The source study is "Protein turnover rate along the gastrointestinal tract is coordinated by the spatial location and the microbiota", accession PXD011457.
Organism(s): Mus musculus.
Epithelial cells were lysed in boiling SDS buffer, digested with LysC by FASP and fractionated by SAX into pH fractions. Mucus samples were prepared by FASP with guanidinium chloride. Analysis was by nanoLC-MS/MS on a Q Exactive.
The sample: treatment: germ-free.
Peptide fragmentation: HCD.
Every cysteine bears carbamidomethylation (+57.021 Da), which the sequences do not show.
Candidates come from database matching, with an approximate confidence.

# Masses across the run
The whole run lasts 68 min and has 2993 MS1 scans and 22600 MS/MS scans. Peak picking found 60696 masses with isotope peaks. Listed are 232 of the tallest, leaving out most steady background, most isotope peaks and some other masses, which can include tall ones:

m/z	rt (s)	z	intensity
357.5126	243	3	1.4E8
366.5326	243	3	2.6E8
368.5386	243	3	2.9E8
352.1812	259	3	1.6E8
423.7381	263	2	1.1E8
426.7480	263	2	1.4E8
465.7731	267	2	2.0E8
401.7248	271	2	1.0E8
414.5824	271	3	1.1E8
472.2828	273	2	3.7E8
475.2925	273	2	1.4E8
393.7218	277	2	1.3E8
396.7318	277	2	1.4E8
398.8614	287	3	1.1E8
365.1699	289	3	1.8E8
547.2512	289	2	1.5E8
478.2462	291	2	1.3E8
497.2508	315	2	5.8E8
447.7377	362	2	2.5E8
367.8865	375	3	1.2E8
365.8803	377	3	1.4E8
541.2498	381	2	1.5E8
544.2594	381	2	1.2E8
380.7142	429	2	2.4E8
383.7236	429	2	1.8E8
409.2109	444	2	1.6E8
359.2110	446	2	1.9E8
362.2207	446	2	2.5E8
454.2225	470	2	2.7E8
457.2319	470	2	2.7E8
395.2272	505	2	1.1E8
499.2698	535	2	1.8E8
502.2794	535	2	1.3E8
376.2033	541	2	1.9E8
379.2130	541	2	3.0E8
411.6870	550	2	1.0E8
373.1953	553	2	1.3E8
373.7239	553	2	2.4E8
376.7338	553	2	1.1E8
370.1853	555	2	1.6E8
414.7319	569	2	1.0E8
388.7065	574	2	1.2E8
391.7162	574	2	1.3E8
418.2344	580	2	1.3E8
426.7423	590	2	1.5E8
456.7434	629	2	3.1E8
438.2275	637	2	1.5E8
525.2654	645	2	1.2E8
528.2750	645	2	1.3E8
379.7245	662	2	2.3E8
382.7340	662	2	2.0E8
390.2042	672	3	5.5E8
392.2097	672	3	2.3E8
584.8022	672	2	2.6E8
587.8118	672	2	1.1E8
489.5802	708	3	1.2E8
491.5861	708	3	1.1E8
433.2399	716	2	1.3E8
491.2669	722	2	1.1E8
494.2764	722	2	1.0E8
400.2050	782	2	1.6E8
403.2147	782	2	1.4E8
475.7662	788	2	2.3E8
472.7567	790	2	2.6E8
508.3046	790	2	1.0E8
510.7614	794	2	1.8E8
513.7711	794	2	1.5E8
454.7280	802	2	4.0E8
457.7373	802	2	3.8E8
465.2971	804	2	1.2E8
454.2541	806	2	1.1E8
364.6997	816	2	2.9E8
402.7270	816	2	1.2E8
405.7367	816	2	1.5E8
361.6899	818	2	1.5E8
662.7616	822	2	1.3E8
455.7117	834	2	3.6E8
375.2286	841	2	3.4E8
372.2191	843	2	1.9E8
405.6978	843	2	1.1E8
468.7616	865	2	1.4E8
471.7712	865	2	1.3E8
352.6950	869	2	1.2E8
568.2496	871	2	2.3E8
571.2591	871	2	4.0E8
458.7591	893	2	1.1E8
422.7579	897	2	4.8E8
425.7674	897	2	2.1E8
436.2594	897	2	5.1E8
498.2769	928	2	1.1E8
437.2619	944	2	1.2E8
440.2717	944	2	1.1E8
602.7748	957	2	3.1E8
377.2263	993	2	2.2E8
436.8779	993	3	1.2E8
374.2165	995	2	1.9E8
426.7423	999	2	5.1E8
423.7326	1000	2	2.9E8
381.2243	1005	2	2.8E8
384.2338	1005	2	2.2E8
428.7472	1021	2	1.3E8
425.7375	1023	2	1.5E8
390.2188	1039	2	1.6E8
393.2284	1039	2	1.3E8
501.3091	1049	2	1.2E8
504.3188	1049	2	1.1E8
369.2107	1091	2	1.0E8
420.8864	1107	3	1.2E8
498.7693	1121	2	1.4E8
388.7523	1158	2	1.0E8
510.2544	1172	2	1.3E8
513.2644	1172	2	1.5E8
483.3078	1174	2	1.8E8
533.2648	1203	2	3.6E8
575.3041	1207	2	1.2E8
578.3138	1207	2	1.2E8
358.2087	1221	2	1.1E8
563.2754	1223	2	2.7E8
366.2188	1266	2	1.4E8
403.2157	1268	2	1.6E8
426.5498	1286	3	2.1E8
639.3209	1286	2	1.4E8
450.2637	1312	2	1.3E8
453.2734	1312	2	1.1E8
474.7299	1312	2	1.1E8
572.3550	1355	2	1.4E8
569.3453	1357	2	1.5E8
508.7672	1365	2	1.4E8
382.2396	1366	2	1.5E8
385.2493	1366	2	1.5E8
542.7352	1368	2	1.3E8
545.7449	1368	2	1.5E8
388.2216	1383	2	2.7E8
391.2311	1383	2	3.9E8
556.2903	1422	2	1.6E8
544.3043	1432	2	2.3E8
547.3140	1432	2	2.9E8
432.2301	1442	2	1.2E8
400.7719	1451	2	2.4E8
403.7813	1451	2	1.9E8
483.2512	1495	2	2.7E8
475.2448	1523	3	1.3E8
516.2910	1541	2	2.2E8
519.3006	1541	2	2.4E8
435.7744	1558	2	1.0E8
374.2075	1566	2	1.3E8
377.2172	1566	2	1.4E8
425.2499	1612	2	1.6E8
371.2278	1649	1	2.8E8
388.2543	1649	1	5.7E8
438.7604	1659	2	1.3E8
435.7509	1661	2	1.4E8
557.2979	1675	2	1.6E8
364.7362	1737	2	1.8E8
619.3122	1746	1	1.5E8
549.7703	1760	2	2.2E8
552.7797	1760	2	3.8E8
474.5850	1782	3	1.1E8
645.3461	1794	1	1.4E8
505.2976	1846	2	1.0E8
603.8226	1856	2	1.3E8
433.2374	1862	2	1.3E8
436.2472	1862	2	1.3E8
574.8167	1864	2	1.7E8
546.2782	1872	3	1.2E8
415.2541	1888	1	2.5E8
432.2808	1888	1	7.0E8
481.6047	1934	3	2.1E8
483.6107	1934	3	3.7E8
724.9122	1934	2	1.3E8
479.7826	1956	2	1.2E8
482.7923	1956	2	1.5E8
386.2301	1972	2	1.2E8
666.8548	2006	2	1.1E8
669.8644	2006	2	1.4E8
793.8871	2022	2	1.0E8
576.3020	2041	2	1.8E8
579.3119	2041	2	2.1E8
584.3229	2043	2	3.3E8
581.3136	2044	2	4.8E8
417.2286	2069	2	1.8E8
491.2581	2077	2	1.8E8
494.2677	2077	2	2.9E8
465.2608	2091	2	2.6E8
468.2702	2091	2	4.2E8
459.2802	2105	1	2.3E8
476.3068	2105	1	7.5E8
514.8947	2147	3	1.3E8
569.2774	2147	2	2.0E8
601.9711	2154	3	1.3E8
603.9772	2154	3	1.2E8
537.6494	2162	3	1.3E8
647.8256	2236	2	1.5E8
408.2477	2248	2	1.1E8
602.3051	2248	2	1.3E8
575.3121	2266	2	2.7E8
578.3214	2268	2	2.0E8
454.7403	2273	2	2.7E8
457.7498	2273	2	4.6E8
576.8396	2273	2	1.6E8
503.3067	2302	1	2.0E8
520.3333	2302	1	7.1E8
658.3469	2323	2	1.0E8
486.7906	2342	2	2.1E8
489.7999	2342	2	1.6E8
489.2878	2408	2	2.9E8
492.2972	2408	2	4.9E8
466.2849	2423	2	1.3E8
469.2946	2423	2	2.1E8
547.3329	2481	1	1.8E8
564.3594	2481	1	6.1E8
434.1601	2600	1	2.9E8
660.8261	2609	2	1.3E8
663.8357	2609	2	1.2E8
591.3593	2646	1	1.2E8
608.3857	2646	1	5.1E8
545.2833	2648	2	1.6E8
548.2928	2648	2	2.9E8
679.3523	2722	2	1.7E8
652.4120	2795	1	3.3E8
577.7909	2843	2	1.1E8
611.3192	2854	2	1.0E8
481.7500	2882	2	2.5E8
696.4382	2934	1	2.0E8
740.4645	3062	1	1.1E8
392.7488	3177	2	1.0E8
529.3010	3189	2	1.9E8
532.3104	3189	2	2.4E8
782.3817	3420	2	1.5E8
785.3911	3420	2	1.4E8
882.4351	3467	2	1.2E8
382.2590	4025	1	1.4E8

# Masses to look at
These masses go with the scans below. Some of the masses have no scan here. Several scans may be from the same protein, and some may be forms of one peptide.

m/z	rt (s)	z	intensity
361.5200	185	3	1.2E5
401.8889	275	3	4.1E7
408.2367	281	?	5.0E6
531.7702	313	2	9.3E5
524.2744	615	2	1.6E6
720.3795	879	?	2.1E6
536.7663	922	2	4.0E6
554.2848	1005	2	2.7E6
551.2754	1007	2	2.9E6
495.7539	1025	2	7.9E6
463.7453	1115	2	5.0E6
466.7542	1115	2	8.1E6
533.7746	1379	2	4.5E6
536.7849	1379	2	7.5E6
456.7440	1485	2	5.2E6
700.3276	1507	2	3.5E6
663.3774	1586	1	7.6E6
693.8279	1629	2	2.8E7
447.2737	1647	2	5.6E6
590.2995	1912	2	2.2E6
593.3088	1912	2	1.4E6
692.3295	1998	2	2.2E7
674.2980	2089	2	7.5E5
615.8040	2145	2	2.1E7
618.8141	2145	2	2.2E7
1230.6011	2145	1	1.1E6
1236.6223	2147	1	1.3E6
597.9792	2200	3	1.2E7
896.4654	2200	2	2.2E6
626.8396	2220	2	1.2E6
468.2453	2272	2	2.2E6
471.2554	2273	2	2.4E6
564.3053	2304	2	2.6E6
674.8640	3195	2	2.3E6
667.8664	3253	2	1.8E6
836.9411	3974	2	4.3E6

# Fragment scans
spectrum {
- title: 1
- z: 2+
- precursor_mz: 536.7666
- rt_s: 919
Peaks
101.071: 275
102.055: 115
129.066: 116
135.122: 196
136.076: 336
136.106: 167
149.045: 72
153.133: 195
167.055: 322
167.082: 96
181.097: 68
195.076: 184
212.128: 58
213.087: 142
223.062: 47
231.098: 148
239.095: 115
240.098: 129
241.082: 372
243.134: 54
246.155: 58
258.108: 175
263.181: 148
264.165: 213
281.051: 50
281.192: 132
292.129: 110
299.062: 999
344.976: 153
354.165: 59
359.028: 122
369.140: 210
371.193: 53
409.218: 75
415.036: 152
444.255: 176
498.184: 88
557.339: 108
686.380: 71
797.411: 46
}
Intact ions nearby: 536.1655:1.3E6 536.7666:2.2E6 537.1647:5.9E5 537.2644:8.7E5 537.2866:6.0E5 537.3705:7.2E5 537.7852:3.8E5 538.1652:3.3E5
Likeliest peptide: EEQELYQK[+6.0201] (near certain, 98%)
From: Unconventional myosin-VI (Myo6, Q64331)
Fragment annotation:
mz,ion
101.07,imm Q
102.06,a1+
135.12,y1-H2O+
136.08,imm Y
136.11,y1-NH3+
153.13,y1+
231.10,a2+
241.08,b2-H2O+
263.18,y2-H2O+
264.17,y2-NH3+
281.19,y2+
369.14,b3-H2O+
371.19,internal QEL
444.26,y3+
498.18,b4-H2O+
557.34,y4+
686.38,y5+
797.41,y6-NH3+

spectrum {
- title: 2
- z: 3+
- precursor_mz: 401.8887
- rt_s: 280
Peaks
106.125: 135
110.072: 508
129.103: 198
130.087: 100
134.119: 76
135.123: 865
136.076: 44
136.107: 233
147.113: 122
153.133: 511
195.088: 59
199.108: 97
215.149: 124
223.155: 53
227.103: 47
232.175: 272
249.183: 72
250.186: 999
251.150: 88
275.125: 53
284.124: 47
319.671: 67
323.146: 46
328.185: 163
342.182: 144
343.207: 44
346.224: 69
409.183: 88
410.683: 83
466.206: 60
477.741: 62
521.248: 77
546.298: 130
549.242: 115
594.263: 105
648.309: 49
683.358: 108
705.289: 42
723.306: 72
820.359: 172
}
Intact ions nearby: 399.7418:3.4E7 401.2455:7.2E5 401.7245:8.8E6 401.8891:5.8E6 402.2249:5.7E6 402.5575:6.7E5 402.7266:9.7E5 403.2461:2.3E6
Likeliest peptide: K[+6.0201]PEGAGHVGDPK[+6.0201] (likely, 70%) / none of these (long shot, 30%)
From: RIKEN cDNA 2200002D01 gene (2200002D01Rik, Q9D809), if the peptide is right
Fragment annotation:
mz,ion
110.07,imm H
135.12,y1-H2O+
136.11,y1-NH3+
153.13,y1+
195.09,internal GH
199.11,internal PE-CO
215.15,b2-NH3+
227.10,internal PE
232.18,b2+
250.19,y2+
284.12,internal PEG
323.15,internal GAGH
342.18,b7++
343.21,b3-H2O+
409.18,internal HVGD
477.74,b10++
546.30,b6+
549.24,internal PEGAGH
683.36,b7+

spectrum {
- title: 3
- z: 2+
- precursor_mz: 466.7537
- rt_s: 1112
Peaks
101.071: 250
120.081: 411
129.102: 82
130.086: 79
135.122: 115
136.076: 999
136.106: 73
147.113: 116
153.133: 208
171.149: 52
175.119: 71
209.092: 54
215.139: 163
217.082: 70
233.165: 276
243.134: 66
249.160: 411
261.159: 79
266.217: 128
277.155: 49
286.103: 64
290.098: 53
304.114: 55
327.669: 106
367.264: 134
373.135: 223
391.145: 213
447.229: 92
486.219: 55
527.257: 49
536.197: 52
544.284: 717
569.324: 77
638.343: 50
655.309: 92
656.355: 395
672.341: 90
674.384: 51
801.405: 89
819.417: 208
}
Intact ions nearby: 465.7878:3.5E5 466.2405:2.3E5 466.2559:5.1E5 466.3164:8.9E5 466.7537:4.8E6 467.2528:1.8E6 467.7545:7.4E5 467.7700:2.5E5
Likeliest peptide: IYSSDTIK[+6.0201] (near certain, 99%)
From: Unconventional myosin-VI (Myo6, Q64331)
Fragment annotation:
mz,ion
135.12,y1-H2O+
136.08,imm Y
136.11,y1-NH3+
153.13,y1+
215.14,internal TI
217.08,internal DT
249.16,a2+
266.22,y2+
277.16,b2+
286.10,internal SDT-H2O
290.10,internal SSD
304.11,internal SDT
367.26,y3+
391.15,internal SSDT
569.32,y5+
638.34,y6-H2O+
656.36,y6+
801.41,y7-H2O+
819.42,y7+

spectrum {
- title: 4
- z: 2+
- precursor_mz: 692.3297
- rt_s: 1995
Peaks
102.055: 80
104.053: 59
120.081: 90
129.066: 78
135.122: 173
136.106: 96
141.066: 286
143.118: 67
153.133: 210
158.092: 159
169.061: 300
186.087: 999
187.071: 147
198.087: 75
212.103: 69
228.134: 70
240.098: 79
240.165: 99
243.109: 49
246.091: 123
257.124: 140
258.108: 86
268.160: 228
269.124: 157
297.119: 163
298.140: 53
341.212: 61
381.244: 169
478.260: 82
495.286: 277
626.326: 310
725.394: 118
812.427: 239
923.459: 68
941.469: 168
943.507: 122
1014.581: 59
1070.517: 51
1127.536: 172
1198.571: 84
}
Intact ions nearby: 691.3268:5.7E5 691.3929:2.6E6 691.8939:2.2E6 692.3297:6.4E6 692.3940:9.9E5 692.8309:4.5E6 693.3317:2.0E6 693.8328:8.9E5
Likeliest peptide: ANAGEESVMNLDK[+6.0201] (near certain, 99%)
From: Succinate dehydrogenase [ubiquinone] flavoprotein subunit, mitochondrial (Sdha, Q8K2B3)
Fragment annotation:
mz,ion
102.06,imm E
104.05,imm M
129.07,internal AG
135.12,y1-H2O+
136.11,y1-NH3+
153.13,y1+
158.09,a2+
169.06,b2-NH3+
186.09,b2+
187.07,internal GE
228.13,internal NL
240.10,b3-NH3+
243.11,internal NAG
246.09,internal MN
257.12,b3+
258.11,internal AGE
268.16,y2+
297.12,b4-NH3+
381.24,y3+
478.26,y4-NH3+
495.29,y4+
626.33,y5+
725.39,y6+
812.43,y7+
923.46,y8-H2O+
941.47,y8+
1070.52,y9+
1127.54,y10+
1198.57,y11+

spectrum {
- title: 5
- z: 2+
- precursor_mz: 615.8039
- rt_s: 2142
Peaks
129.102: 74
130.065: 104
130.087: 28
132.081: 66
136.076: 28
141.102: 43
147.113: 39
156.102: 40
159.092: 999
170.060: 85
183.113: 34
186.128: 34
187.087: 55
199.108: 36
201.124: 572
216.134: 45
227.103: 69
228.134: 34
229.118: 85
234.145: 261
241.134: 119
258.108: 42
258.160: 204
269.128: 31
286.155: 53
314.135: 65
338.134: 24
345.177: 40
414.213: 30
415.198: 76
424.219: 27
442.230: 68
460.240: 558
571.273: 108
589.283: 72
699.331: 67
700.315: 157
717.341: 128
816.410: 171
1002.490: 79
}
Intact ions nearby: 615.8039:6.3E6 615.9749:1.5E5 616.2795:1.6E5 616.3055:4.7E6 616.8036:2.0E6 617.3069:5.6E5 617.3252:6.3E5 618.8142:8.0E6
Likeliest peptide: DIWVQEPESK (near certain, 99%)
From: Amine oxidase [flavin-containing] A (Maoa, Q64133)
Fragment annotation:
mz,ion
129.10,y1-H2O+
130.09,y1-NH3+
147.11,y1+
159.09,imm W
199.11,internal EP-CO
201.12,a2+
216.13,y2-H2O+
227.10,internal EP
228.13,internal VQ
229.12,b2+
234.15,y2+
258.11,internal QE
258.16,internal WV-CO
286.16,internal WV
314.14,internal PES
345.18,y3-H2O+
414.21,internal WVQ
415.20,b3+
442.23,y4-H2O+
460.24,y4+
571.27,y5-H2O+
589.28,y5+
699.33,y6-H2O+
700.32,y6-NH3+
717.34,y6+
816.41,y7+
1002.49,y8+

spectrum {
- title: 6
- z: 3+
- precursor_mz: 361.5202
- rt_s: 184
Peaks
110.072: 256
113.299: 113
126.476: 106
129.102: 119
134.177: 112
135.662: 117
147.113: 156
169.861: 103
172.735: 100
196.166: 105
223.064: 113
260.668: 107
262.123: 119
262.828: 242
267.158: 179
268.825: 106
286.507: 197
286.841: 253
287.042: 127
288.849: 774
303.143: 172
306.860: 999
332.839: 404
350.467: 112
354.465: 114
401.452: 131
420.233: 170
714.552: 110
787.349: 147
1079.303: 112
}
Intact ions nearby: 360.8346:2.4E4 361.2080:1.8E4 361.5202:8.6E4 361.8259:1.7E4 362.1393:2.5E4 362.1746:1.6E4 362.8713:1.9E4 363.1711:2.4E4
Likeliest peptide: no peptide assigned

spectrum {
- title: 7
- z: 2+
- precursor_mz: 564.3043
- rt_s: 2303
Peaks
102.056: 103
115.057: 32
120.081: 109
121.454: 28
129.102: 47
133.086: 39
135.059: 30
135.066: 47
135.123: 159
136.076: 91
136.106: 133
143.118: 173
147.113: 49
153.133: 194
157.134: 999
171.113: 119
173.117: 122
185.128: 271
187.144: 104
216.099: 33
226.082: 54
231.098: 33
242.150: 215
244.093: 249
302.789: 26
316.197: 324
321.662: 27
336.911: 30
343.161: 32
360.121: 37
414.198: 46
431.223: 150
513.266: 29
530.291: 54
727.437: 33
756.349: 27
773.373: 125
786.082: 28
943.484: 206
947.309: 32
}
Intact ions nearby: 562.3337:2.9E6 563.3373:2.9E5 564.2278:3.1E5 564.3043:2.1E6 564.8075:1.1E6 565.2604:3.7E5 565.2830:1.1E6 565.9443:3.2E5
Likeliest peptide: ALGLNEVDYK[+6.0201] (near certain, 99%)
From: Unconventional myosin-VI (Myo6, Q64331)
Fragment annotation:
mz,ion
102.06,imm E
135.12,y1-H2O+
136.08,imm Y
136.11,y1-NH3+
143.12,internal LG-CO
153.13,y1+
157.13,a2+
171.11,internal LG
185.13,b2+
216.10,internal NE-CO
226.08,internal NE-H2O
242.15,b3+
244.09,internal NE
316.20,y2+
321.66,y5-NH3++
343.16,internal NEV
414.20,y3-NH3+
431.22,y3+
513.27,y4-NH3+
530.29,y4+
756.35,y6-NH3+
773.37,y6+
943.48,y8+

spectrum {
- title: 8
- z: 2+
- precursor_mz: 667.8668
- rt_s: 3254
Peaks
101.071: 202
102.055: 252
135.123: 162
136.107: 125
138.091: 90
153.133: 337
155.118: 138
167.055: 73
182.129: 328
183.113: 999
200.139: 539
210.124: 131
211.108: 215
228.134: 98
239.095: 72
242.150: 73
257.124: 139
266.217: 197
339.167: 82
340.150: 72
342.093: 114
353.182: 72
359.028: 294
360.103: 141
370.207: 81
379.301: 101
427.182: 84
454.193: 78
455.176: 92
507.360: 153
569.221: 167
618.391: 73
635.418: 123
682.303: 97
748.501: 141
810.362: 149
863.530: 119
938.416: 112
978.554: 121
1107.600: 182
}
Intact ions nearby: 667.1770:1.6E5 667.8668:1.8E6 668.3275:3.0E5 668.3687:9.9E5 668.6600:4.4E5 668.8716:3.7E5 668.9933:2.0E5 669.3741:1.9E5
Likeliest peptide: QVEDDIQQLLK[+6.0201] (near certain, 99%)
From: 26S proteasome regulatory subunit 7 (Psmc2, P46471)
Fragment annotation:
mz,ion
101.07,a1+
102.06,imm E
135.12,y1-H2O+
136.11,y1-NH3+
153.13,y1+
200.14,a2+
210.12,b2-H2O+
211.11,b2-NH3+
228.13,b2+
242.15,internal IQ
257.12,internal QQ
266.22,y2+
339.17,b3-H2O+
340.15,b3-NH3+
342.09,internal EDD-H2O
360.10,internal EDD
370.21,internal IQQ
379.30,y3+
454.19,b4-H2O+
455.18,b4-NH3+
507.36,y4+
569.22,b5-H2O+
618.39,y5-NH3+
635.42,y5+
682.30,b6-H2O+
748.50,y6+
810.36,b7-H2O+
863.53,y7+
938.42,b8-H2O+
978.55,y8+
1107.60,y9+

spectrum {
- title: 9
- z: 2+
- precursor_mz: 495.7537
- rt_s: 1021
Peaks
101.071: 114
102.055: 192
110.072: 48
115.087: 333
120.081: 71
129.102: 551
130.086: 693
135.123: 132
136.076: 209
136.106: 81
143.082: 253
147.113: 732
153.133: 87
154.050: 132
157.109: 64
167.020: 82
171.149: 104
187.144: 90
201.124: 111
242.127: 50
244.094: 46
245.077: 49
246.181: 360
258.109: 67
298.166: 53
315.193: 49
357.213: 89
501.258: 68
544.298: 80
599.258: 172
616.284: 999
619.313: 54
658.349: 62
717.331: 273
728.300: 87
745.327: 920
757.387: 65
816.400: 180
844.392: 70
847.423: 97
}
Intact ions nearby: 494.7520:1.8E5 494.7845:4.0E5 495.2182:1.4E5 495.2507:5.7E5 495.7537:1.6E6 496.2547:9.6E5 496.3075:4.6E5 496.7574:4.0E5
Likeliest peptide: RWGTDEVK (near certain, 99%)
From: Annexin A4 (Anxa4, P97429)
Fragment annotation:
mz,ion
102.06,imm E
129.10,y1-H2O+
130.09,y1-NH3+
147.11,y1+
242.13,b4-H2O++
245.08,internal DE
246.18,y2+
315.19,a2+
357.21,y3-H2O+
501.26,b4+
599.26,b5-NH3+
616.28,b5+
717.33,a6+
728.30,b6-NH3+
745.33,b6+
816.40,a7+
844.39,b7+

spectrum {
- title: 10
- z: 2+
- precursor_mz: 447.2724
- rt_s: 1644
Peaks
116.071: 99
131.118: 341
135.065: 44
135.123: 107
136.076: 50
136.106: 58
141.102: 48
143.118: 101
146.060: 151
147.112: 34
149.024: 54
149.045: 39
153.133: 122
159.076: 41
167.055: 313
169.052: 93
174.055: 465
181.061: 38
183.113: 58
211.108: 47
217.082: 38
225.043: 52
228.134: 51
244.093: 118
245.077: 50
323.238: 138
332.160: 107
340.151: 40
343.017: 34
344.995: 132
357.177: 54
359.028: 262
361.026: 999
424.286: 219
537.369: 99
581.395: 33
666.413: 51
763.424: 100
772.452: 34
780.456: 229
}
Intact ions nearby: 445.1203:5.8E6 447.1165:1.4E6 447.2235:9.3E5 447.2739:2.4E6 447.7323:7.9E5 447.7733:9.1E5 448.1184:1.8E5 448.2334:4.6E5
Likeliest peptide: INELTGIK[+6.0201] (near certain, 99%)
From: 26S proteasome regulatory subunit 7 (Psmc2, P46471)
Fragment annotation:
mz,ion
135.12,y1-H2O+
136.11,y1-NH3+
153.13,y1+
211.11,b2-NH3+
228.13,b2+
323.24,y3+
340.15,b3-NH3+
357.18,b3+
424.29,y4+
537.37,y5+
666.41,y6+
763.42,y7-NH3+
780.46,y7+

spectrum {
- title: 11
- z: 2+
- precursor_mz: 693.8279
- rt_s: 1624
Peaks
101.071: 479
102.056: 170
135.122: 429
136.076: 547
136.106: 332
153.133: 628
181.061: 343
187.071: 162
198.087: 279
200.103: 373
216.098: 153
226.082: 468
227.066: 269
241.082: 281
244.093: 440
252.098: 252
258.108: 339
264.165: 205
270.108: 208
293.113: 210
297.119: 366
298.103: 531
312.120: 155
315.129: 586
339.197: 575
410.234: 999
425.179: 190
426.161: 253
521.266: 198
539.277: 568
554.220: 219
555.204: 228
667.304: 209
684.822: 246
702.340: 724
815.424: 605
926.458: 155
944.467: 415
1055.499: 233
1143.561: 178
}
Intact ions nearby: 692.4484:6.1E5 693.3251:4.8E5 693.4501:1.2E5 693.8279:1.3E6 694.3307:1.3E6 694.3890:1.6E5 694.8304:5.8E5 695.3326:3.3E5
Likeliest peptide: QDAQELYEAGEK[+6.0201] (near certain, 99%)
From: Annexin A4 (Anxa4, P97429)
Fragment annotation:
mz,ion
101.07,a1+
102.06,imm E
135.12,y1-H2O+
136.08,imm Y
136.11,y1-NH3+
153.13,y1+
187.07,internal DA
200.10,internal AQ
216.10,a2+
226.08,b2-H2O+
227.07,b2-NH3+
244.09,b2+
258.11,internal QE
264.17,y2-H2O+
293.11,internal YE
297.12,b3-H2O+
298.10,b3-NH3+
315.13,b3+
339.20,y3+
410.23,y4+
425.18,b4-H2O+
426.16,b4-NH3+
521.27,y5-H2O+
539.28,y5+
554.22,b5-H2O+
555.20,b5-NH3+
667.30,b6-H2O+
684.82,p-H2O++
702.34,y6+
815.42,y7+
926.46,y8-H2O+
944.47,y8+
1055.50,y9-NH3+
1143.56,y10+

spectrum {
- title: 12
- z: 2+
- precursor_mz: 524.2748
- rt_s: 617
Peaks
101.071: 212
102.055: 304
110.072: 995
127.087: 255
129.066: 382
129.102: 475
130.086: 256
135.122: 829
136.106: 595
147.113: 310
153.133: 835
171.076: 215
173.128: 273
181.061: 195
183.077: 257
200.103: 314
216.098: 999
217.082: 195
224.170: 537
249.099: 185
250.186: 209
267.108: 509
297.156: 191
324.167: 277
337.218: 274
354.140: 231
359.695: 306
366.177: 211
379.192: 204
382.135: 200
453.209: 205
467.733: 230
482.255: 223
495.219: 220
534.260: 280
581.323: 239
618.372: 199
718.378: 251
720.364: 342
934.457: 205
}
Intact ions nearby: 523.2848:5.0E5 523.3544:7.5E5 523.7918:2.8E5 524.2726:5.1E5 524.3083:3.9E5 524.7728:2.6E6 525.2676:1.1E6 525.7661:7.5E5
Likeliest peptide: ISEHVEEAK[+6.0201] (near certain, 99%)
From: Syntaxin-3 (Stx3, Q64704)
Fragment annotation:
mz,ion
102.06,imm E
110.07,imm H
135.12,y1-H2O+
136.11,y1-NH3+
153.13,y1+
173.13,a2+
224.17,y2+
354.14,internal SEH
359.70,y6++
366.18,internal EHV
453.21,internal SEHV
467.73,y8++
482.26,y4+
495.22,internal EHVE
581.32,y5+
718.38,y6+
934.46,y8+

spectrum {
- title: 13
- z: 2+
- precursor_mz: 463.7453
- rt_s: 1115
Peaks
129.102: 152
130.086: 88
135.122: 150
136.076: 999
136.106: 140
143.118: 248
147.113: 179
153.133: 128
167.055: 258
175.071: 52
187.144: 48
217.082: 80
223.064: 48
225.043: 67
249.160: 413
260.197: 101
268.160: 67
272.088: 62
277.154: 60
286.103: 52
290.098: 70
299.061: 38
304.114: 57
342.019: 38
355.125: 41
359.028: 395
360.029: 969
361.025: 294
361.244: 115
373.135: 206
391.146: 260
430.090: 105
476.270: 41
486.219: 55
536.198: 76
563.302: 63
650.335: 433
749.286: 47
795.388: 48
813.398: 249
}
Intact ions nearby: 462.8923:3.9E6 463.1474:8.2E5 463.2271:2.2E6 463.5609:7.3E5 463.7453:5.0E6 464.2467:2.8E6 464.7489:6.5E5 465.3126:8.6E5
Against scan 3, the neutral mass is about 6.02 Da lighter. Recurring here: scan 3's b2+. Moved by the same mass: that scan's y1+ to 147.11, y2+ to 260.20, y3+ to 361.24, y5+ to 563.30, y6+ to 650.34.
Likeliest peptide: IYSSDTIK (near certain, 99%)
From: Unconventional myosin-VI (Myo6, Q64331)
Fragment annotation:
mz,ion
129.10,y1-H2O+
130.09,y1-NH3+
136.08,imm Y
147.11,y1+
249.16,a2+
260.20,y2+
272.09,internal SSD-H2O
277.15,b2+
286.10,internal SDT-H2O
290.10,internal SSD
304.11,internal SDT
361.24,y3+
391.15,internal SSDT
476.27,y4+
563.30,y5+
650.34,y6+
795.39,y7-H2O+
813.40,y7+

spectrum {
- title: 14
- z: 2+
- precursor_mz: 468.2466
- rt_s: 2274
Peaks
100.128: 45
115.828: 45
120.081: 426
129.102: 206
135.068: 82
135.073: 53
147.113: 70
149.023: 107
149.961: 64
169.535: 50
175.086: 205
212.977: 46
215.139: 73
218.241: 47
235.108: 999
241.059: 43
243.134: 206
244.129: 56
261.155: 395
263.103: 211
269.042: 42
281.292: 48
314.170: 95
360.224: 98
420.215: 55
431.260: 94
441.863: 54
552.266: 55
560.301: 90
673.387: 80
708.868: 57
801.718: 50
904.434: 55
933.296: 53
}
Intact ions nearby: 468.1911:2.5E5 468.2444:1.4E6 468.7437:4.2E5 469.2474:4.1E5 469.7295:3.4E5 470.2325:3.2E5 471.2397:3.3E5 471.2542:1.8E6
Likeliest peptide: DFLEAVNK (near certain, 99%)
From: 26S proteasome regulatory subunit 7 (Psmc2, P46471)
Fragment annotation:
mz,ion
120.08,imm F
129.10,y1-H2O+
147.11,y1+
215.14,internal LE-CO
235.11,a2+
243.13,internal LE
244.13,y2-NH3+
261.16,y2+
263.10,b2+
314.17,internal LEA
360.22,y3+
431.26,y4+
560.30,y5+
673.39,y6+

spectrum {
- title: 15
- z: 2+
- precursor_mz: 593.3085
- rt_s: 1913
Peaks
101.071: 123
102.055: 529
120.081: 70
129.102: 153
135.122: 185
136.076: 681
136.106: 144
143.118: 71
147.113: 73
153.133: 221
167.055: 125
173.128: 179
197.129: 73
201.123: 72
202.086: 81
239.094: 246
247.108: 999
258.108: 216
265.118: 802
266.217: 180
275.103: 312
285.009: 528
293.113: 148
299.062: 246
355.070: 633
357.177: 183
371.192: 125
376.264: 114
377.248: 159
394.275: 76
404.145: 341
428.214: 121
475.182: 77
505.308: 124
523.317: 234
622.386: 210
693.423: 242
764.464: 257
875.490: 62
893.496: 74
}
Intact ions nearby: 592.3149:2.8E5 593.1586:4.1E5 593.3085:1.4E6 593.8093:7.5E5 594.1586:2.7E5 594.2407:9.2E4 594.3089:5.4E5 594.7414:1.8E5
Likeliest peptide: EYEAAVEQLK[+6.0201] (near certain, 99%)
From: ATPase family AAA domain-containing protein 3A (Atad3a, Q925I1)
Fragment annotation:
mz,ion
101.07,imm Q
102.06,a1+
135.12,y1-H2O+
136.08,imm Y
136.11,y1-NH3+
153.13,y1+
258.11,internal EQ
265.12,a2+
266.22,y2+
275.10,b2-H2O+
293.11,b2+
357.18,internal VEQ
371.19,internal EQL
376.26,y3-H2O+
377.25,y3-NH3+
394.28,y3+
404.15,b3-H2O+
428.21,internal AVEQ
475.18,b4-H2O+
505.31,y4-H2O+
523.32,y4+
622.39,y5+
693.42,y6+
764.46,y7+
875.49,y8-H2O+
893.50,y8+

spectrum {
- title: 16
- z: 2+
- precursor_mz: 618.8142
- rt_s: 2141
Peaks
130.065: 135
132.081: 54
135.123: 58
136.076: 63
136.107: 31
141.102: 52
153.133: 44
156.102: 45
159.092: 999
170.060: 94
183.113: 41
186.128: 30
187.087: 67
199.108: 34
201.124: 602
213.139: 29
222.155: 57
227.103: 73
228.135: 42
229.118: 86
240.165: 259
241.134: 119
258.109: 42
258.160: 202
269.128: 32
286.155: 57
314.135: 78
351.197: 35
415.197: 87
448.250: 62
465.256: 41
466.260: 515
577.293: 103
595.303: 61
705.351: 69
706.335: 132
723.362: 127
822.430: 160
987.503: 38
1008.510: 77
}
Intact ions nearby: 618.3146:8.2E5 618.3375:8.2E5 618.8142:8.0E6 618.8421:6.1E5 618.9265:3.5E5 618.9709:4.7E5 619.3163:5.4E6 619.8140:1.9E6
Relative to scan 5, this peptide measures about 6.02 Da heavier. The peaks in common include scan 5's b2+ and b3+. Shifted by that mass: scan 5's y1+ to 153.13, y2+ to 240.17, y4+ to 466.26, y5+ to 595.30, y6+ to 723.36.
Likeliest peptide: DIWVQEPESK[+6.0201] (near certain, 99%)
From: Amine oxidase [flavin-containing] A (Maoa, Q64133)
Fragment annotation:
mz,ion
135.12,y1-H2O+
136.11,y1-NH3+
153.13,y1+
159.09,imm W
199.11,internal EP-CO
201.12,a2+
222.16,y2-H2O+
227.10,internal EP
228.14,internal VQ
229.12,b2+
240.17,y2+
258.11,internal QE
258.16,internal WV-CO
286.16,internal WV
314.14,internal PES
351.20,y3-H2O+
415.20,b3+
448.25,y4-H2O+
466.26,y4+
577.29,y5-H2O+
595.30,y5+
705.35,y6-H2O+
706.34,y6-NH3+
723.36,y6+
822.43,y7+
1008.51,y8+

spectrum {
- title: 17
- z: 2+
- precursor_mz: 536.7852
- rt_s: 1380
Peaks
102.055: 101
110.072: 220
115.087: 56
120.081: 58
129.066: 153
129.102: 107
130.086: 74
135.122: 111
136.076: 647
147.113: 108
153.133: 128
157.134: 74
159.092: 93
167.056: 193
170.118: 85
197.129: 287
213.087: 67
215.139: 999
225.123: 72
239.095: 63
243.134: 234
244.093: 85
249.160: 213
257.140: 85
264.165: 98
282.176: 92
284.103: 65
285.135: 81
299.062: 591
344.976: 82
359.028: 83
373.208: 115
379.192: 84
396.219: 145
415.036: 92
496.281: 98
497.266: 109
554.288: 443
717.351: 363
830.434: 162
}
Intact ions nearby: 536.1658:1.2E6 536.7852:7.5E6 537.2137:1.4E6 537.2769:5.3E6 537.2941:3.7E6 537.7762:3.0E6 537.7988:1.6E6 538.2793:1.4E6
Likeliest peptide: EILYGTNEK[+6.0201] (near certain, 99%)
From: Calcium-binding protein 39 (Cab39, Q06138)
Fragment annotation:
mz,ion
102.06,a1+
135.12,y1-H2O+
136.08,imm Y
153.13,y1+
215.14,a2+
225.12,b2-H2O+
243.13,b2+
244.09,internal NE
264.17,y2-H2O+
282.18,y2+
379.19,y3-NH3+
396.22,y3+
497.27,y4+
554.29,y5+
717.35,y6+
830.43,y7+

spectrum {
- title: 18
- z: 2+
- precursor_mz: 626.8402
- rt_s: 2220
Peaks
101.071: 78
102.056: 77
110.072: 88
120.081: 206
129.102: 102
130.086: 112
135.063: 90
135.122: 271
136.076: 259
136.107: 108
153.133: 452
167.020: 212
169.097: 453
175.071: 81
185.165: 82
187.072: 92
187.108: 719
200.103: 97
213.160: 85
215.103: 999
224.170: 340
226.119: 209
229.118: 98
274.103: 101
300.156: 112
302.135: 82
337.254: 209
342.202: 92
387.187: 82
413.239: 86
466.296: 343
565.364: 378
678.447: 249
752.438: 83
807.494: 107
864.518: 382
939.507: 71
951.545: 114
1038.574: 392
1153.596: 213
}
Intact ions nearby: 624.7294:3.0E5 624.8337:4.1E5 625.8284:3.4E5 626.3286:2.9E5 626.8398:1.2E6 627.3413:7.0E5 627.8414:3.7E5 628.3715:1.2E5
Likeliest peptide: VDSSGEIVELAK[+6.0201] (near certain, 99%)
From: MYG1 exonuclease (Myg1, Q9JK81)
Fragment annotation:
mz,ion
102.06,imm E
135.12,y1-H2O+
136.11,y1-NH3+
153.13,y1+
175.07,internal SS
185.17,internal IV-CO
187.07,internal GE
187.11,a2+
213.16,internal IV
215.10,b2+
224.17,y2+
229.12,internal VE
274.10,internal SGE
300.16,internal GEI
302.14,b3+
337.25,y3+
342.20,internal EIV
387.19,internal SGEI
413.24,internal VELA
466.30,y4+
565.36,y5+
678.45,y6+
807.49,y7+
864.52,y8+
951.55,y9+
1038.57,y10+
1153.60,y11+

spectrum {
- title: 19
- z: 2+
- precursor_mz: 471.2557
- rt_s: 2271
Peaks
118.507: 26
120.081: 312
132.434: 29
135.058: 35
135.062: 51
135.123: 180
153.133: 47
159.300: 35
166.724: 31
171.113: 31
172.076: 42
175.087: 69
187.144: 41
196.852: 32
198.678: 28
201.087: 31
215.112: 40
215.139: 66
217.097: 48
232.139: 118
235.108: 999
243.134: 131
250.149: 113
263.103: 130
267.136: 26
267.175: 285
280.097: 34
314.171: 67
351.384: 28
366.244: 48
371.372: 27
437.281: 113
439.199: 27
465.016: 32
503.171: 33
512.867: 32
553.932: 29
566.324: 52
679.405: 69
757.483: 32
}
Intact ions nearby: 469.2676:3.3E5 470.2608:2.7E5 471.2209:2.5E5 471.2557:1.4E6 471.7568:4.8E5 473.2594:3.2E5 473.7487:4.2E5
Relative to scan 14, this peptide measures about 6.02 Da heavier. Recurring here: that scan's b2+. Moved by the same mass: that scan's y1+ to 153.13, y2+ to 267.18, y3+ to 366.24, y4+ to 437.28, y5+ to 566.32.
Likeliest peptide: DFLEAVNK[+6.0201] (near certain, 99%)
From: 26S proteasome regulatory subunit 7 (Psmc2, P46471)
Fragment annotation:
mz,ion
120.08,imm F
135.12,y1-H2O+
153.13,y1+
171.11,internal AV
201.09,internal EA
215.14,internal LE-CO
235.11,a2+
243.13,internal LE
250.15,y2-NH3+
263.10,b2+
267.18,y2+
314.17,internal LEA
366.24,y3+
437.28,y4+
566.32,y5+
679.41,y6+

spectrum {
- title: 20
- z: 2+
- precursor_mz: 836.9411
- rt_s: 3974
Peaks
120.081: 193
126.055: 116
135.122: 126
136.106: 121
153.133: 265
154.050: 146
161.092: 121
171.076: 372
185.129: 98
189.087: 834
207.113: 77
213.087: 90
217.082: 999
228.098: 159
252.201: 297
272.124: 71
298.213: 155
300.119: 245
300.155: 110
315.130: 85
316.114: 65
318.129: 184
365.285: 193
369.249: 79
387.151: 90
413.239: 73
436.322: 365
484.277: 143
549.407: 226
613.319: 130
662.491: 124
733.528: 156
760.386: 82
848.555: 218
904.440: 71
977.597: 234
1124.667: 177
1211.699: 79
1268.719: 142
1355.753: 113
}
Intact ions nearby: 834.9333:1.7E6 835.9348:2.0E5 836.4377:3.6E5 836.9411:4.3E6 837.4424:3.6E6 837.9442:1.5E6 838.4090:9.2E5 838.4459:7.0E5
Likeliest peptide: SETSGSFEDALLAIVK[+6.0201] (near certain, 99%)
From: Annexin A4 (Anxa4, P97429)
Fragment annotation:
mz,ion
120.08,imm F
135.12,y1-H2O+
136.11,y1-NH3+
153.13,y1+
185.13,internal AL
189.09,a2+
217.08,b2+
252.20,y2+
298.21,internal ALL
300.12,b3-H2O+
300.16,internal DAL
316.11,internal EDA
318.13,b3+
365.29,y3+
369.25,internal ALLA
387.15,b4-H2O+
413.24,internal DALL
436.32,y4+
549.41,y5+
662.49,y6+
733.53,y7+
848.56,y8+
977.60,y9+
1124.67,y10+
1211.70,y11+
1268.72,y12+
1355.75,y13+

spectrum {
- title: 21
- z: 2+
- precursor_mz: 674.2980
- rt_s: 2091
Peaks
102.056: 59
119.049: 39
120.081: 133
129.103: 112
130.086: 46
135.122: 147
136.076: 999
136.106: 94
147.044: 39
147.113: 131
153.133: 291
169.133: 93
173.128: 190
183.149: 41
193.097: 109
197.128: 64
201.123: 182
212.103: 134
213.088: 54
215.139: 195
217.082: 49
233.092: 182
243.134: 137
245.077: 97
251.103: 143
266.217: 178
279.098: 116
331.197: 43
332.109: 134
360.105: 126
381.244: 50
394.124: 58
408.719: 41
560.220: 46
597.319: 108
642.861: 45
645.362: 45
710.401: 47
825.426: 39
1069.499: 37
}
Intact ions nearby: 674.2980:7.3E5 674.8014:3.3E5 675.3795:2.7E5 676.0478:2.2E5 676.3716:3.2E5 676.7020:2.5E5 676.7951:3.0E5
Likeliest peptide: YDDEDISEDIK[+6.0201] (near certain, 99%)
From: V-type proton ATPase subunit H (Atp6v1h, Q8BVE3)
Fragment annotation:
mz,ion
102.06,imm E
135.12,y1-H2O+
136.08,imm Y
136.11,y1-NH3+
153.13,y1+
173.13,internal IS-CO
201.12,internal IS
217.08,internal SE
245.08,internal DE
251.10,a2+
266.22,y2+
279.10,b2+
332.11,internal SED
360.11,internal DDE
381.24,y3+
394.12,b3+
597.32,y5+
710.40,y6+
825.43,y7+
1069.50,y9+

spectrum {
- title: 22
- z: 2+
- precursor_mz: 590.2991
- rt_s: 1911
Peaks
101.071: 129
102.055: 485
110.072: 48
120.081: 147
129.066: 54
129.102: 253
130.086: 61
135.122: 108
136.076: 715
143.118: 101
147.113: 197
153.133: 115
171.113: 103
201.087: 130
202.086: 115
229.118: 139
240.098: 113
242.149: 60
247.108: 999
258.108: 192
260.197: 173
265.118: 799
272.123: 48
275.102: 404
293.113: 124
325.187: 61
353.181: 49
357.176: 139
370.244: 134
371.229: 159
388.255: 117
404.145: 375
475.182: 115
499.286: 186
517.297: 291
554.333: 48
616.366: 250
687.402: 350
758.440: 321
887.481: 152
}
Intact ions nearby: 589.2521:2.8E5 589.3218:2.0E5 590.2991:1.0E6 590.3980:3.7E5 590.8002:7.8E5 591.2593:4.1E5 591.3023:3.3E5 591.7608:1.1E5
Compared with scan 15, this peptide measures about 6.02 Da lighter. Recurring here: scan 15's b2+. Shifted by that mass: that scan's y1+ to 147.11, y2+ to 260.20, y3+ to 388.26, y4+ to 517.30, y5+ to 616.37.
Likeliest peptide: EYEAAVEQLK (near certain, 99%)
From: ATPase family AAA domain-containing protein 3A (Atad3a, Q925I1)
Fragment annotation:
mz,ion
101.07,imm Q
102.06,a1+
129.10,y1-H2O+
130.09,y1-NH3+
136.08,imm Y
143.12,internal AV-CO
147.11,y1+
171.11,internal AV
201.09,internal EA
229.12,internal VE
240.10,internal EQ-H2O
242.15,internal QL
258.11,internal EQ
260.20,y2+
265.12,a2+
272.12,internal EAA
275.10,b2-H2O+
293.11,b2+
357.18,internal VEQ
370.24,y3-H2O+
371.23,y3-NH3+
388.26,y3+
404.15,b3-H2O+
475.18,b4-H2O+
499.29,y4-H2O+
517.30,y4+
616.37,y5+
687.40,y6+
758.44,y7+
887.48,y8+

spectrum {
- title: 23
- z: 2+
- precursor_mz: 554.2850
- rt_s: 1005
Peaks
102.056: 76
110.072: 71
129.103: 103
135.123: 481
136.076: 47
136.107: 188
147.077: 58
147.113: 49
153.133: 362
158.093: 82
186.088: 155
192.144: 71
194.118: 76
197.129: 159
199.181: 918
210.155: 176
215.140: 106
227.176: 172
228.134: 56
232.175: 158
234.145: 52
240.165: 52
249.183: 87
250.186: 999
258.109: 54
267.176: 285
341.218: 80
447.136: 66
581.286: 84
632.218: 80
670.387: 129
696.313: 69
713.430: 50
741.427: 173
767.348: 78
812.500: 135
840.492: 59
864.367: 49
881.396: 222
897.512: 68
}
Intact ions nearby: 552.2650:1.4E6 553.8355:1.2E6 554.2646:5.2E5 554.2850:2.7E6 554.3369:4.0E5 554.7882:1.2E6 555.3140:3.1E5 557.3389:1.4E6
Likeliest peptide: IINADSEDPK[+6.0201] (near certain, 99%)
From: 26S proteasome regulatory subunit 7 (Psmc2, P46471)
Fragment annotation:
mz,ion
102.06,imm E
135.12,y1-H2O+
136.11,y1-NH3+
153.13,y1+
158.09,internal NA-CO
186.09,internal NA
199.18,a2+
227.18,b2+
228.13,internal IN
232.18,y2-H2O+
250.19,y2+
341.22,b3+
447.14,internal DSED
581.29,y5+
696.31,y6+
767.35,y7+
864.37,y8-NH3+
881.40,y8+

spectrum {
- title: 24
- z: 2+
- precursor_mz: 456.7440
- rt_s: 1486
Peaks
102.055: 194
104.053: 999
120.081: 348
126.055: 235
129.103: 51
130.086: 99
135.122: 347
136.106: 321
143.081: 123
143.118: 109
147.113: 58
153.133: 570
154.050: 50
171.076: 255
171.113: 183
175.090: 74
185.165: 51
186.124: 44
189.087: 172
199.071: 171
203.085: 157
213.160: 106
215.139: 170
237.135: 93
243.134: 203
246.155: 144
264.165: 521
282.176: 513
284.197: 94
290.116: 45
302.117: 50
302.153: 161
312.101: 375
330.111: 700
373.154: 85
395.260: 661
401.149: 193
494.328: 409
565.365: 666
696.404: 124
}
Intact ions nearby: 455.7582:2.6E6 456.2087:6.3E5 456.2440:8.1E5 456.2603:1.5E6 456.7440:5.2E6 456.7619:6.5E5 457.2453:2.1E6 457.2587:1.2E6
Likeliest peptide: ESMAVLEK[+6.0201] (near certain, 99%)
From: Calcium-binding protein 39 (Cab39, Q06138)
Fragment annotation:
mz,ion
102.06,a1+
104.05,imm M
135.12,y1-H2O+
136.11,y1-NH3+
143.12,internal AV-CO
153.13,y1+
171.11,internal AV
175.09,internal MA-CO
185.17,internal VL-CO
189.09,a2+
199.07,b2-H2O+
203.09,internal MA
213.16,internal VL
215.14,internal LE-CO
243.13,internal LE
264.17,y2-H2O+
282.18,y2+
284.20,internal AVL
290.12,internal SMA
302.15,internal MAV
330.11,b3-H2O+
395.26,y3+
401.15,b4-H2O+
494.33,y4+
565.37,y5+
696.40,y6+

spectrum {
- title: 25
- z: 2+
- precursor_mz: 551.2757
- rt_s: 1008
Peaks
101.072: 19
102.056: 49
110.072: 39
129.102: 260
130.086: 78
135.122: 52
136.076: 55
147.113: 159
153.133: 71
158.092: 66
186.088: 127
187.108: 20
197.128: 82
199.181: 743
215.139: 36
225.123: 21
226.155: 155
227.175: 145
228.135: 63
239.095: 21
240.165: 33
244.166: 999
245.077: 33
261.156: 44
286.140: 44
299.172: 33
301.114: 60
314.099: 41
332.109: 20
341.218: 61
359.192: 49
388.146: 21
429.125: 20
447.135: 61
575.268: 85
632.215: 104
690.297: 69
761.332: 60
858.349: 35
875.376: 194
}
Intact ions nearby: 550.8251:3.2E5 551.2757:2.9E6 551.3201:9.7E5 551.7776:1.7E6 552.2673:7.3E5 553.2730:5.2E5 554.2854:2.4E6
Relative to scan 23, the neutral mass is about 6.02 Da lighter. Shared peaks include scan 23's b2+ and b3+. Moved by the same mass: that scan's y1+ to 147.11, y2+ to 244.17, y5+ to 575.27, y6+ to 690.30, y7+ to 761.33.
Likeliest peptide: IINADSEDPK (near certain, 99%)
From: 26S proteasome regulatory subunit 7 (Psmc2, P46471)
Fragment annotation:
mz,ion
102.06,imm E
129.10,y1-H2O+
130.09,y1-NH3+
147.11,y1+
158.09,internal NA-CO
186.09,internal NA
199.18,a2+
226.16,y2-H2O+
227.18,b2+
228.14,internal IN
244.17,y2+
245.08,internal ED
299.17,internal INA
301.11,internal NAD
314.10,internal DSE-H2O
332.11,internal DSE
341.22,b3+
359.19,y3+
388.15,internal NADS
447.14,internal DSED
575.27,y5+
690.30,y6+
761.33,y7+
858.35,y8-NH3+
875.38,y8+

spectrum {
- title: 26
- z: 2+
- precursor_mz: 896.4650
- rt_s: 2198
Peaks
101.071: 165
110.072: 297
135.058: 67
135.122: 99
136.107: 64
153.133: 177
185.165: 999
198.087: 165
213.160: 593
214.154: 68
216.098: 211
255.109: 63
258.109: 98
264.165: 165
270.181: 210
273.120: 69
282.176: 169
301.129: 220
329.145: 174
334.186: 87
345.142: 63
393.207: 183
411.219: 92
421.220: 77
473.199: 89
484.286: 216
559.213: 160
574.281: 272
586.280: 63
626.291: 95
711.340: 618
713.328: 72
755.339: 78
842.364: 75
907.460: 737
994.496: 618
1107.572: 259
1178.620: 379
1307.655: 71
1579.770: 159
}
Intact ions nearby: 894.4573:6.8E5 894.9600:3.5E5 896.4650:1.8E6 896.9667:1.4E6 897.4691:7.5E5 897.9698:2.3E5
Likeliest peptide: VLGSQEALSPVHYEEK[+6.0201] (near certain, 99%)
From: Amine oxidase [flavin-containing] A (Maoa, Q64133)
Fragment annotation:
mz,ion
101.07,imm Q
110.07,imm H
135.12,y1-H2O+
136.11,y1-NH3+
153.13,y1+
185.17,a2+
198.09,internal SQ-H2O
213.16,b2+
216.10,internal SQ
255.11,internal GSQ-H2O
258.11,internal QE
264.17,y2-H2O+
270.18,b3+
273.12,internal GSQ
282.18,y2+
301.13,internal HY
329.15,internal QEA
334.19,internal PVH
345.14,internal SQE
393.21,y3-H2O+
411.22,y3+
421.22,internal SPVH
559.21,internal HYEE
574.28,y4+
626.29,internal PVHYE
711.34,y5+
755.34,internal PVHYEE
907.46,y7+
994.50,y8+
1107.57,y9+
1178.62,y10+
1307.66,y11+
1579.77,y14+

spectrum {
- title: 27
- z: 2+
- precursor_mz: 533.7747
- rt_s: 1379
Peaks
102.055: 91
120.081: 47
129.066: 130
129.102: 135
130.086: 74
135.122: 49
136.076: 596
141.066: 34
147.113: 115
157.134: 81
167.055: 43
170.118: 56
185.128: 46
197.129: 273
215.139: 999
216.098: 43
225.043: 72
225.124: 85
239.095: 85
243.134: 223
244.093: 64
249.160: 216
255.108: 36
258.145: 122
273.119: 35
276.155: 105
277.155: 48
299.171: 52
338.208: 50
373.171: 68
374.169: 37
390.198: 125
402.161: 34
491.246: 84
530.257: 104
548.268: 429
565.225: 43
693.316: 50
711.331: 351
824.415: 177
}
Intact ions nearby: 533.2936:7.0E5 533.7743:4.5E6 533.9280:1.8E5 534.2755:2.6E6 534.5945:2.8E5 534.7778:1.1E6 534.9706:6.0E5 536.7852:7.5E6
Against scan 17, the neutral mass is about 6.02 Da lighter. Recurring here: that scan's b2+. Moved by the same mass: that scan's y1+ to 147.11, y2+ to 276.16, y3+ to 390.20, y4+ to 491.25, y5+ to 548.27.
Likeliest peptide: EILYGTNEK (near certain, 99%)
From: Calcium-binding protein 39 (Cab39, Q06138)
Fragment annotation:
mz,ion
102.06,a1+
129.10,y1-H2O+
130.09,y1-NH3+
136.08,imm Y
147.11,y1+
215.14,a2+
216.10,internal TN
225.12,b2-H2O+
243.13,b2+
244.09,internal NE
249.16,internal LY-CO
255.11,internal GTN-H2O
258.15,y2-H2O+
273.12,internal GTN
276.16,y2+
277.16,internal LY
338.21,b3-H2O+
373.17,y3-NH3+
390.20,y3+
402.16,internal GTNE
491.25,y4+
530.26,y5-H2O+
548.27,y5+
693.32,y6-H2O+
711.33,y6+
824.42,y7+

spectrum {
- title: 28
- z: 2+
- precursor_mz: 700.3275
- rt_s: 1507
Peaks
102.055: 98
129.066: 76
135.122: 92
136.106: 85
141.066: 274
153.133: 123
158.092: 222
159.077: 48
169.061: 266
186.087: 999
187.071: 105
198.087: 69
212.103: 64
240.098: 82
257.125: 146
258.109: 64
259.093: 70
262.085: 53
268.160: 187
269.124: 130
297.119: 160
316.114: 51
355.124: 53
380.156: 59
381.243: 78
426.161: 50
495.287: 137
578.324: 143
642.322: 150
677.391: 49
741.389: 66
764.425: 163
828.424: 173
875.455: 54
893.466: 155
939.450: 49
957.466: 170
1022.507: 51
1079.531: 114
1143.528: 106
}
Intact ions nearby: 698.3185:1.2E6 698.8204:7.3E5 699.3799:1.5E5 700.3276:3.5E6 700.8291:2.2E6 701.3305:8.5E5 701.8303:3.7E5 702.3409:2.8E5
Relative to scan 4, the neutral mass is about 16.00 Da heavier. Recurring here: that scan's b2+, b3+, y1+, y2+, y3+ and y4+. Shifted by that mass: that scan's y5+ to 642.32, y6+ to 741.39, y7+ to 828.42, y8+ to 957.47, y10+ to 1143.53.
Likeliest peptide: ANAGEESVM[+15.9949]NLDK[+6.0201] (near certain, 99%)
From: Succinate dehydrogenase [ubiquinone] flavoprotein subunit, mitochondrial (Sdha, Q8K2B3)
Fragment annotation:
mz,ion
102.06,imm E
129.07,internal AG
135.12,y1-H2O+
136.11,y1-NH3+
153.13,y1+
158.09,a2+
159.08,internal GE-CO
169.06,b2-NH3+
186.09,b2+
187.07,internal GE
240.10,b3-NH3+
257.13,b3+
258.11,internal AGE
259.09,internal EE
262.09,internal M[+15.9949]N
268.16,y2+
297.12,b4-NH3+
316.11,internal GEE
381.24,y3+
426.16,b5-NH3+
495.29,y4+
578.32,y5-CH4SO+
642.32,y5+
677.39,y6-CH4SO+
741.39,y6+
764.43,y7-CH4SO+
828.42,y7+
893.47,y8-CH4SO+
939.45,y8-H2O+
957.47,y8+
1022.51,y9-CH4SO+
1079.53,y10-CH4SO+
1143.53,y10+

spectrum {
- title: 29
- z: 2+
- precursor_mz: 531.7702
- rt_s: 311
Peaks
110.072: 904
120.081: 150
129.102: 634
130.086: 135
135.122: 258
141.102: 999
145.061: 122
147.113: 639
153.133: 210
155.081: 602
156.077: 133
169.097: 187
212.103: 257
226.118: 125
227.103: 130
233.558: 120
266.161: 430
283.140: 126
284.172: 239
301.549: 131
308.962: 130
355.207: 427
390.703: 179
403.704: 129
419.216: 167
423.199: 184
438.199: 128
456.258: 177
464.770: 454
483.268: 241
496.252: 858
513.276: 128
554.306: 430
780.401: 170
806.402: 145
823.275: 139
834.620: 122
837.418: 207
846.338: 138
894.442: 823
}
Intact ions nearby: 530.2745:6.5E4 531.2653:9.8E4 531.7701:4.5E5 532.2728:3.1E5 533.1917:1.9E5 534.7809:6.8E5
Likeliest peptide: APGGPEAGAAHK (near certain, 99%)
From: RIKEN cDNA 2200002D01 gene (2200002D01Rik, Q9D809)
Fragment annotation:
mz,ion
110.07,imm H
129.10,y1-H2O+
130.09,y1-NH3+
141.10,a2+
147.11,y1+
155.08,internal PG
169.10,b2+
212.10,internal PGG
226.12,b3+
227.10,internal PE
266.16,y2-H2O+
283.14,b4+
284.17,y2+
355.21,y3+
390.70,y8++
419.22,y9++
438.20,internal PGGPE
483.27,y5+
496.25,y11++
554.31,y6+
780.40,y8+
837.42,y9+
894.44,y10+

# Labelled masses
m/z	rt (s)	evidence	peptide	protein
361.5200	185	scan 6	unknown	-
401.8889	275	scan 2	K[+6.0201]PEGAGHVGDPK[+6.0201] (uncertain)	RIKEN cDNA 2200002D01 gene (Q9D809), if the peptide is right
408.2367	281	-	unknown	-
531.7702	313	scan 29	APGGPEAGAAHK	RIKEN cDNA 2200002D01 gene (Q9D809)
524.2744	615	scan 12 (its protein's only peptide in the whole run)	ISEHVEEAK[+6.0201]	Stx3 (rests on one peptide)
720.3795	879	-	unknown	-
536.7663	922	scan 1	EEQELYQK[+6.0201]	Myo6
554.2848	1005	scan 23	IINADSEDPK[+6.0201]	Psmc2
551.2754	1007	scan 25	IINADSEDPK	Psmc2
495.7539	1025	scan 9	RWGTDEVK	Anxa4
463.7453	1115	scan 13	IYSSDTIK	Myo6
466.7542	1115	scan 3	IYSSDTIK[+6.0201]	Myo6
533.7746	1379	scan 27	EILYGTNEK	Cab39
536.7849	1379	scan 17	EILYGTNEK[+6.0201]	Cab39
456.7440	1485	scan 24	ESMAVLEK[+6.0201]	Cab39
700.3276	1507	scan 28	ANAGEESVM[+15.9949]NLDK[+6.0201]	Sdha
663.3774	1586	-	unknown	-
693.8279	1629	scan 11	QDAQELYEAGEK[+6.0201]	Anxa4
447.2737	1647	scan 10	INELTGIK[+6.0201]	Psmc2
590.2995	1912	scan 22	EYEAAVEQLK	Atad3a
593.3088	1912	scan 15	EYEAAVEQLK[+6.0201]	Atad3a
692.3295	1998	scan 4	ANAGEESVMNLDK[+6.0201]	Sdha
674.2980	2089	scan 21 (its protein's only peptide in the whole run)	YDDEDISEDIK[+6.0201]	Atp6v1h (rests on one peptide)
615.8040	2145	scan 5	DIWVQEPESK	Maoa
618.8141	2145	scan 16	DIWVQEPESK[+6.0201]	Maoa
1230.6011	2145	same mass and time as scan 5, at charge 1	DIWVQEPESK	Maoa
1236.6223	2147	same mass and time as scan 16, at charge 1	DIWVQEPESK[+6.0201]	Maoa
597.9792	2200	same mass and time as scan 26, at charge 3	VLGSQEALSPVHYEEK[+6.0201]	Maoa
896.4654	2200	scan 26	VLGSQEALSPVHYEEK[+6.0201]	Maoa
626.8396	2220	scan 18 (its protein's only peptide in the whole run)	VDSSGEIVELAK[+6.0201]	Myg1 (rests on one peptide)
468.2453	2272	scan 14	DFLEAVNK	Psmc2
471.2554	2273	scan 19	DFLEAVNK[+6.0201]	Psmc2
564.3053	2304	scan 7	ALGLNEVDYK[+6.0201]	Myo6
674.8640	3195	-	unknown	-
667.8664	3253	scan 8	QVEDDIQQLLK[+6.0201]	Psmc2
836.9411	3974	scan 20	SETSGSFEDALLAIVK[+6.0201]	Anxa4

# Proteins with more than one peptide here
- Scans 1, 3, 7 and 13: 3 peptides of Unconventional myosin-VI (Myo6, Q64331). These scans cover residues 106-113, 491-498 and 741-750 of its 1262 residues.
- Scans 5, 16 and 26: 2 peptides of Amine oxidase [flavin-containing] A (Maoa, Q64133). These scans cover residues 380-395 and 470-479 of its 526 residues.
- Scans 8, 10, 14, 19, 23 and 25: 4 peptides of 26S proteasome regulatory subunit 7 (Psmc2, P46471). These scans cover residues 47-57, 59-66, 101-110 and 408-415 of its 433 residues.
- Scans 9, 11 and 20: 3 peptides of Annexin A4 (Anxa4, P97429). These scans cover residues 173-192 and 226-241 of its 319 residues.
- Scans 17, 24 and 27: 2 peptides of Calcium-binding protein 39 (Cab39, Q06138). These scans cover residues 21-28 and 52-60 of its 341 residues.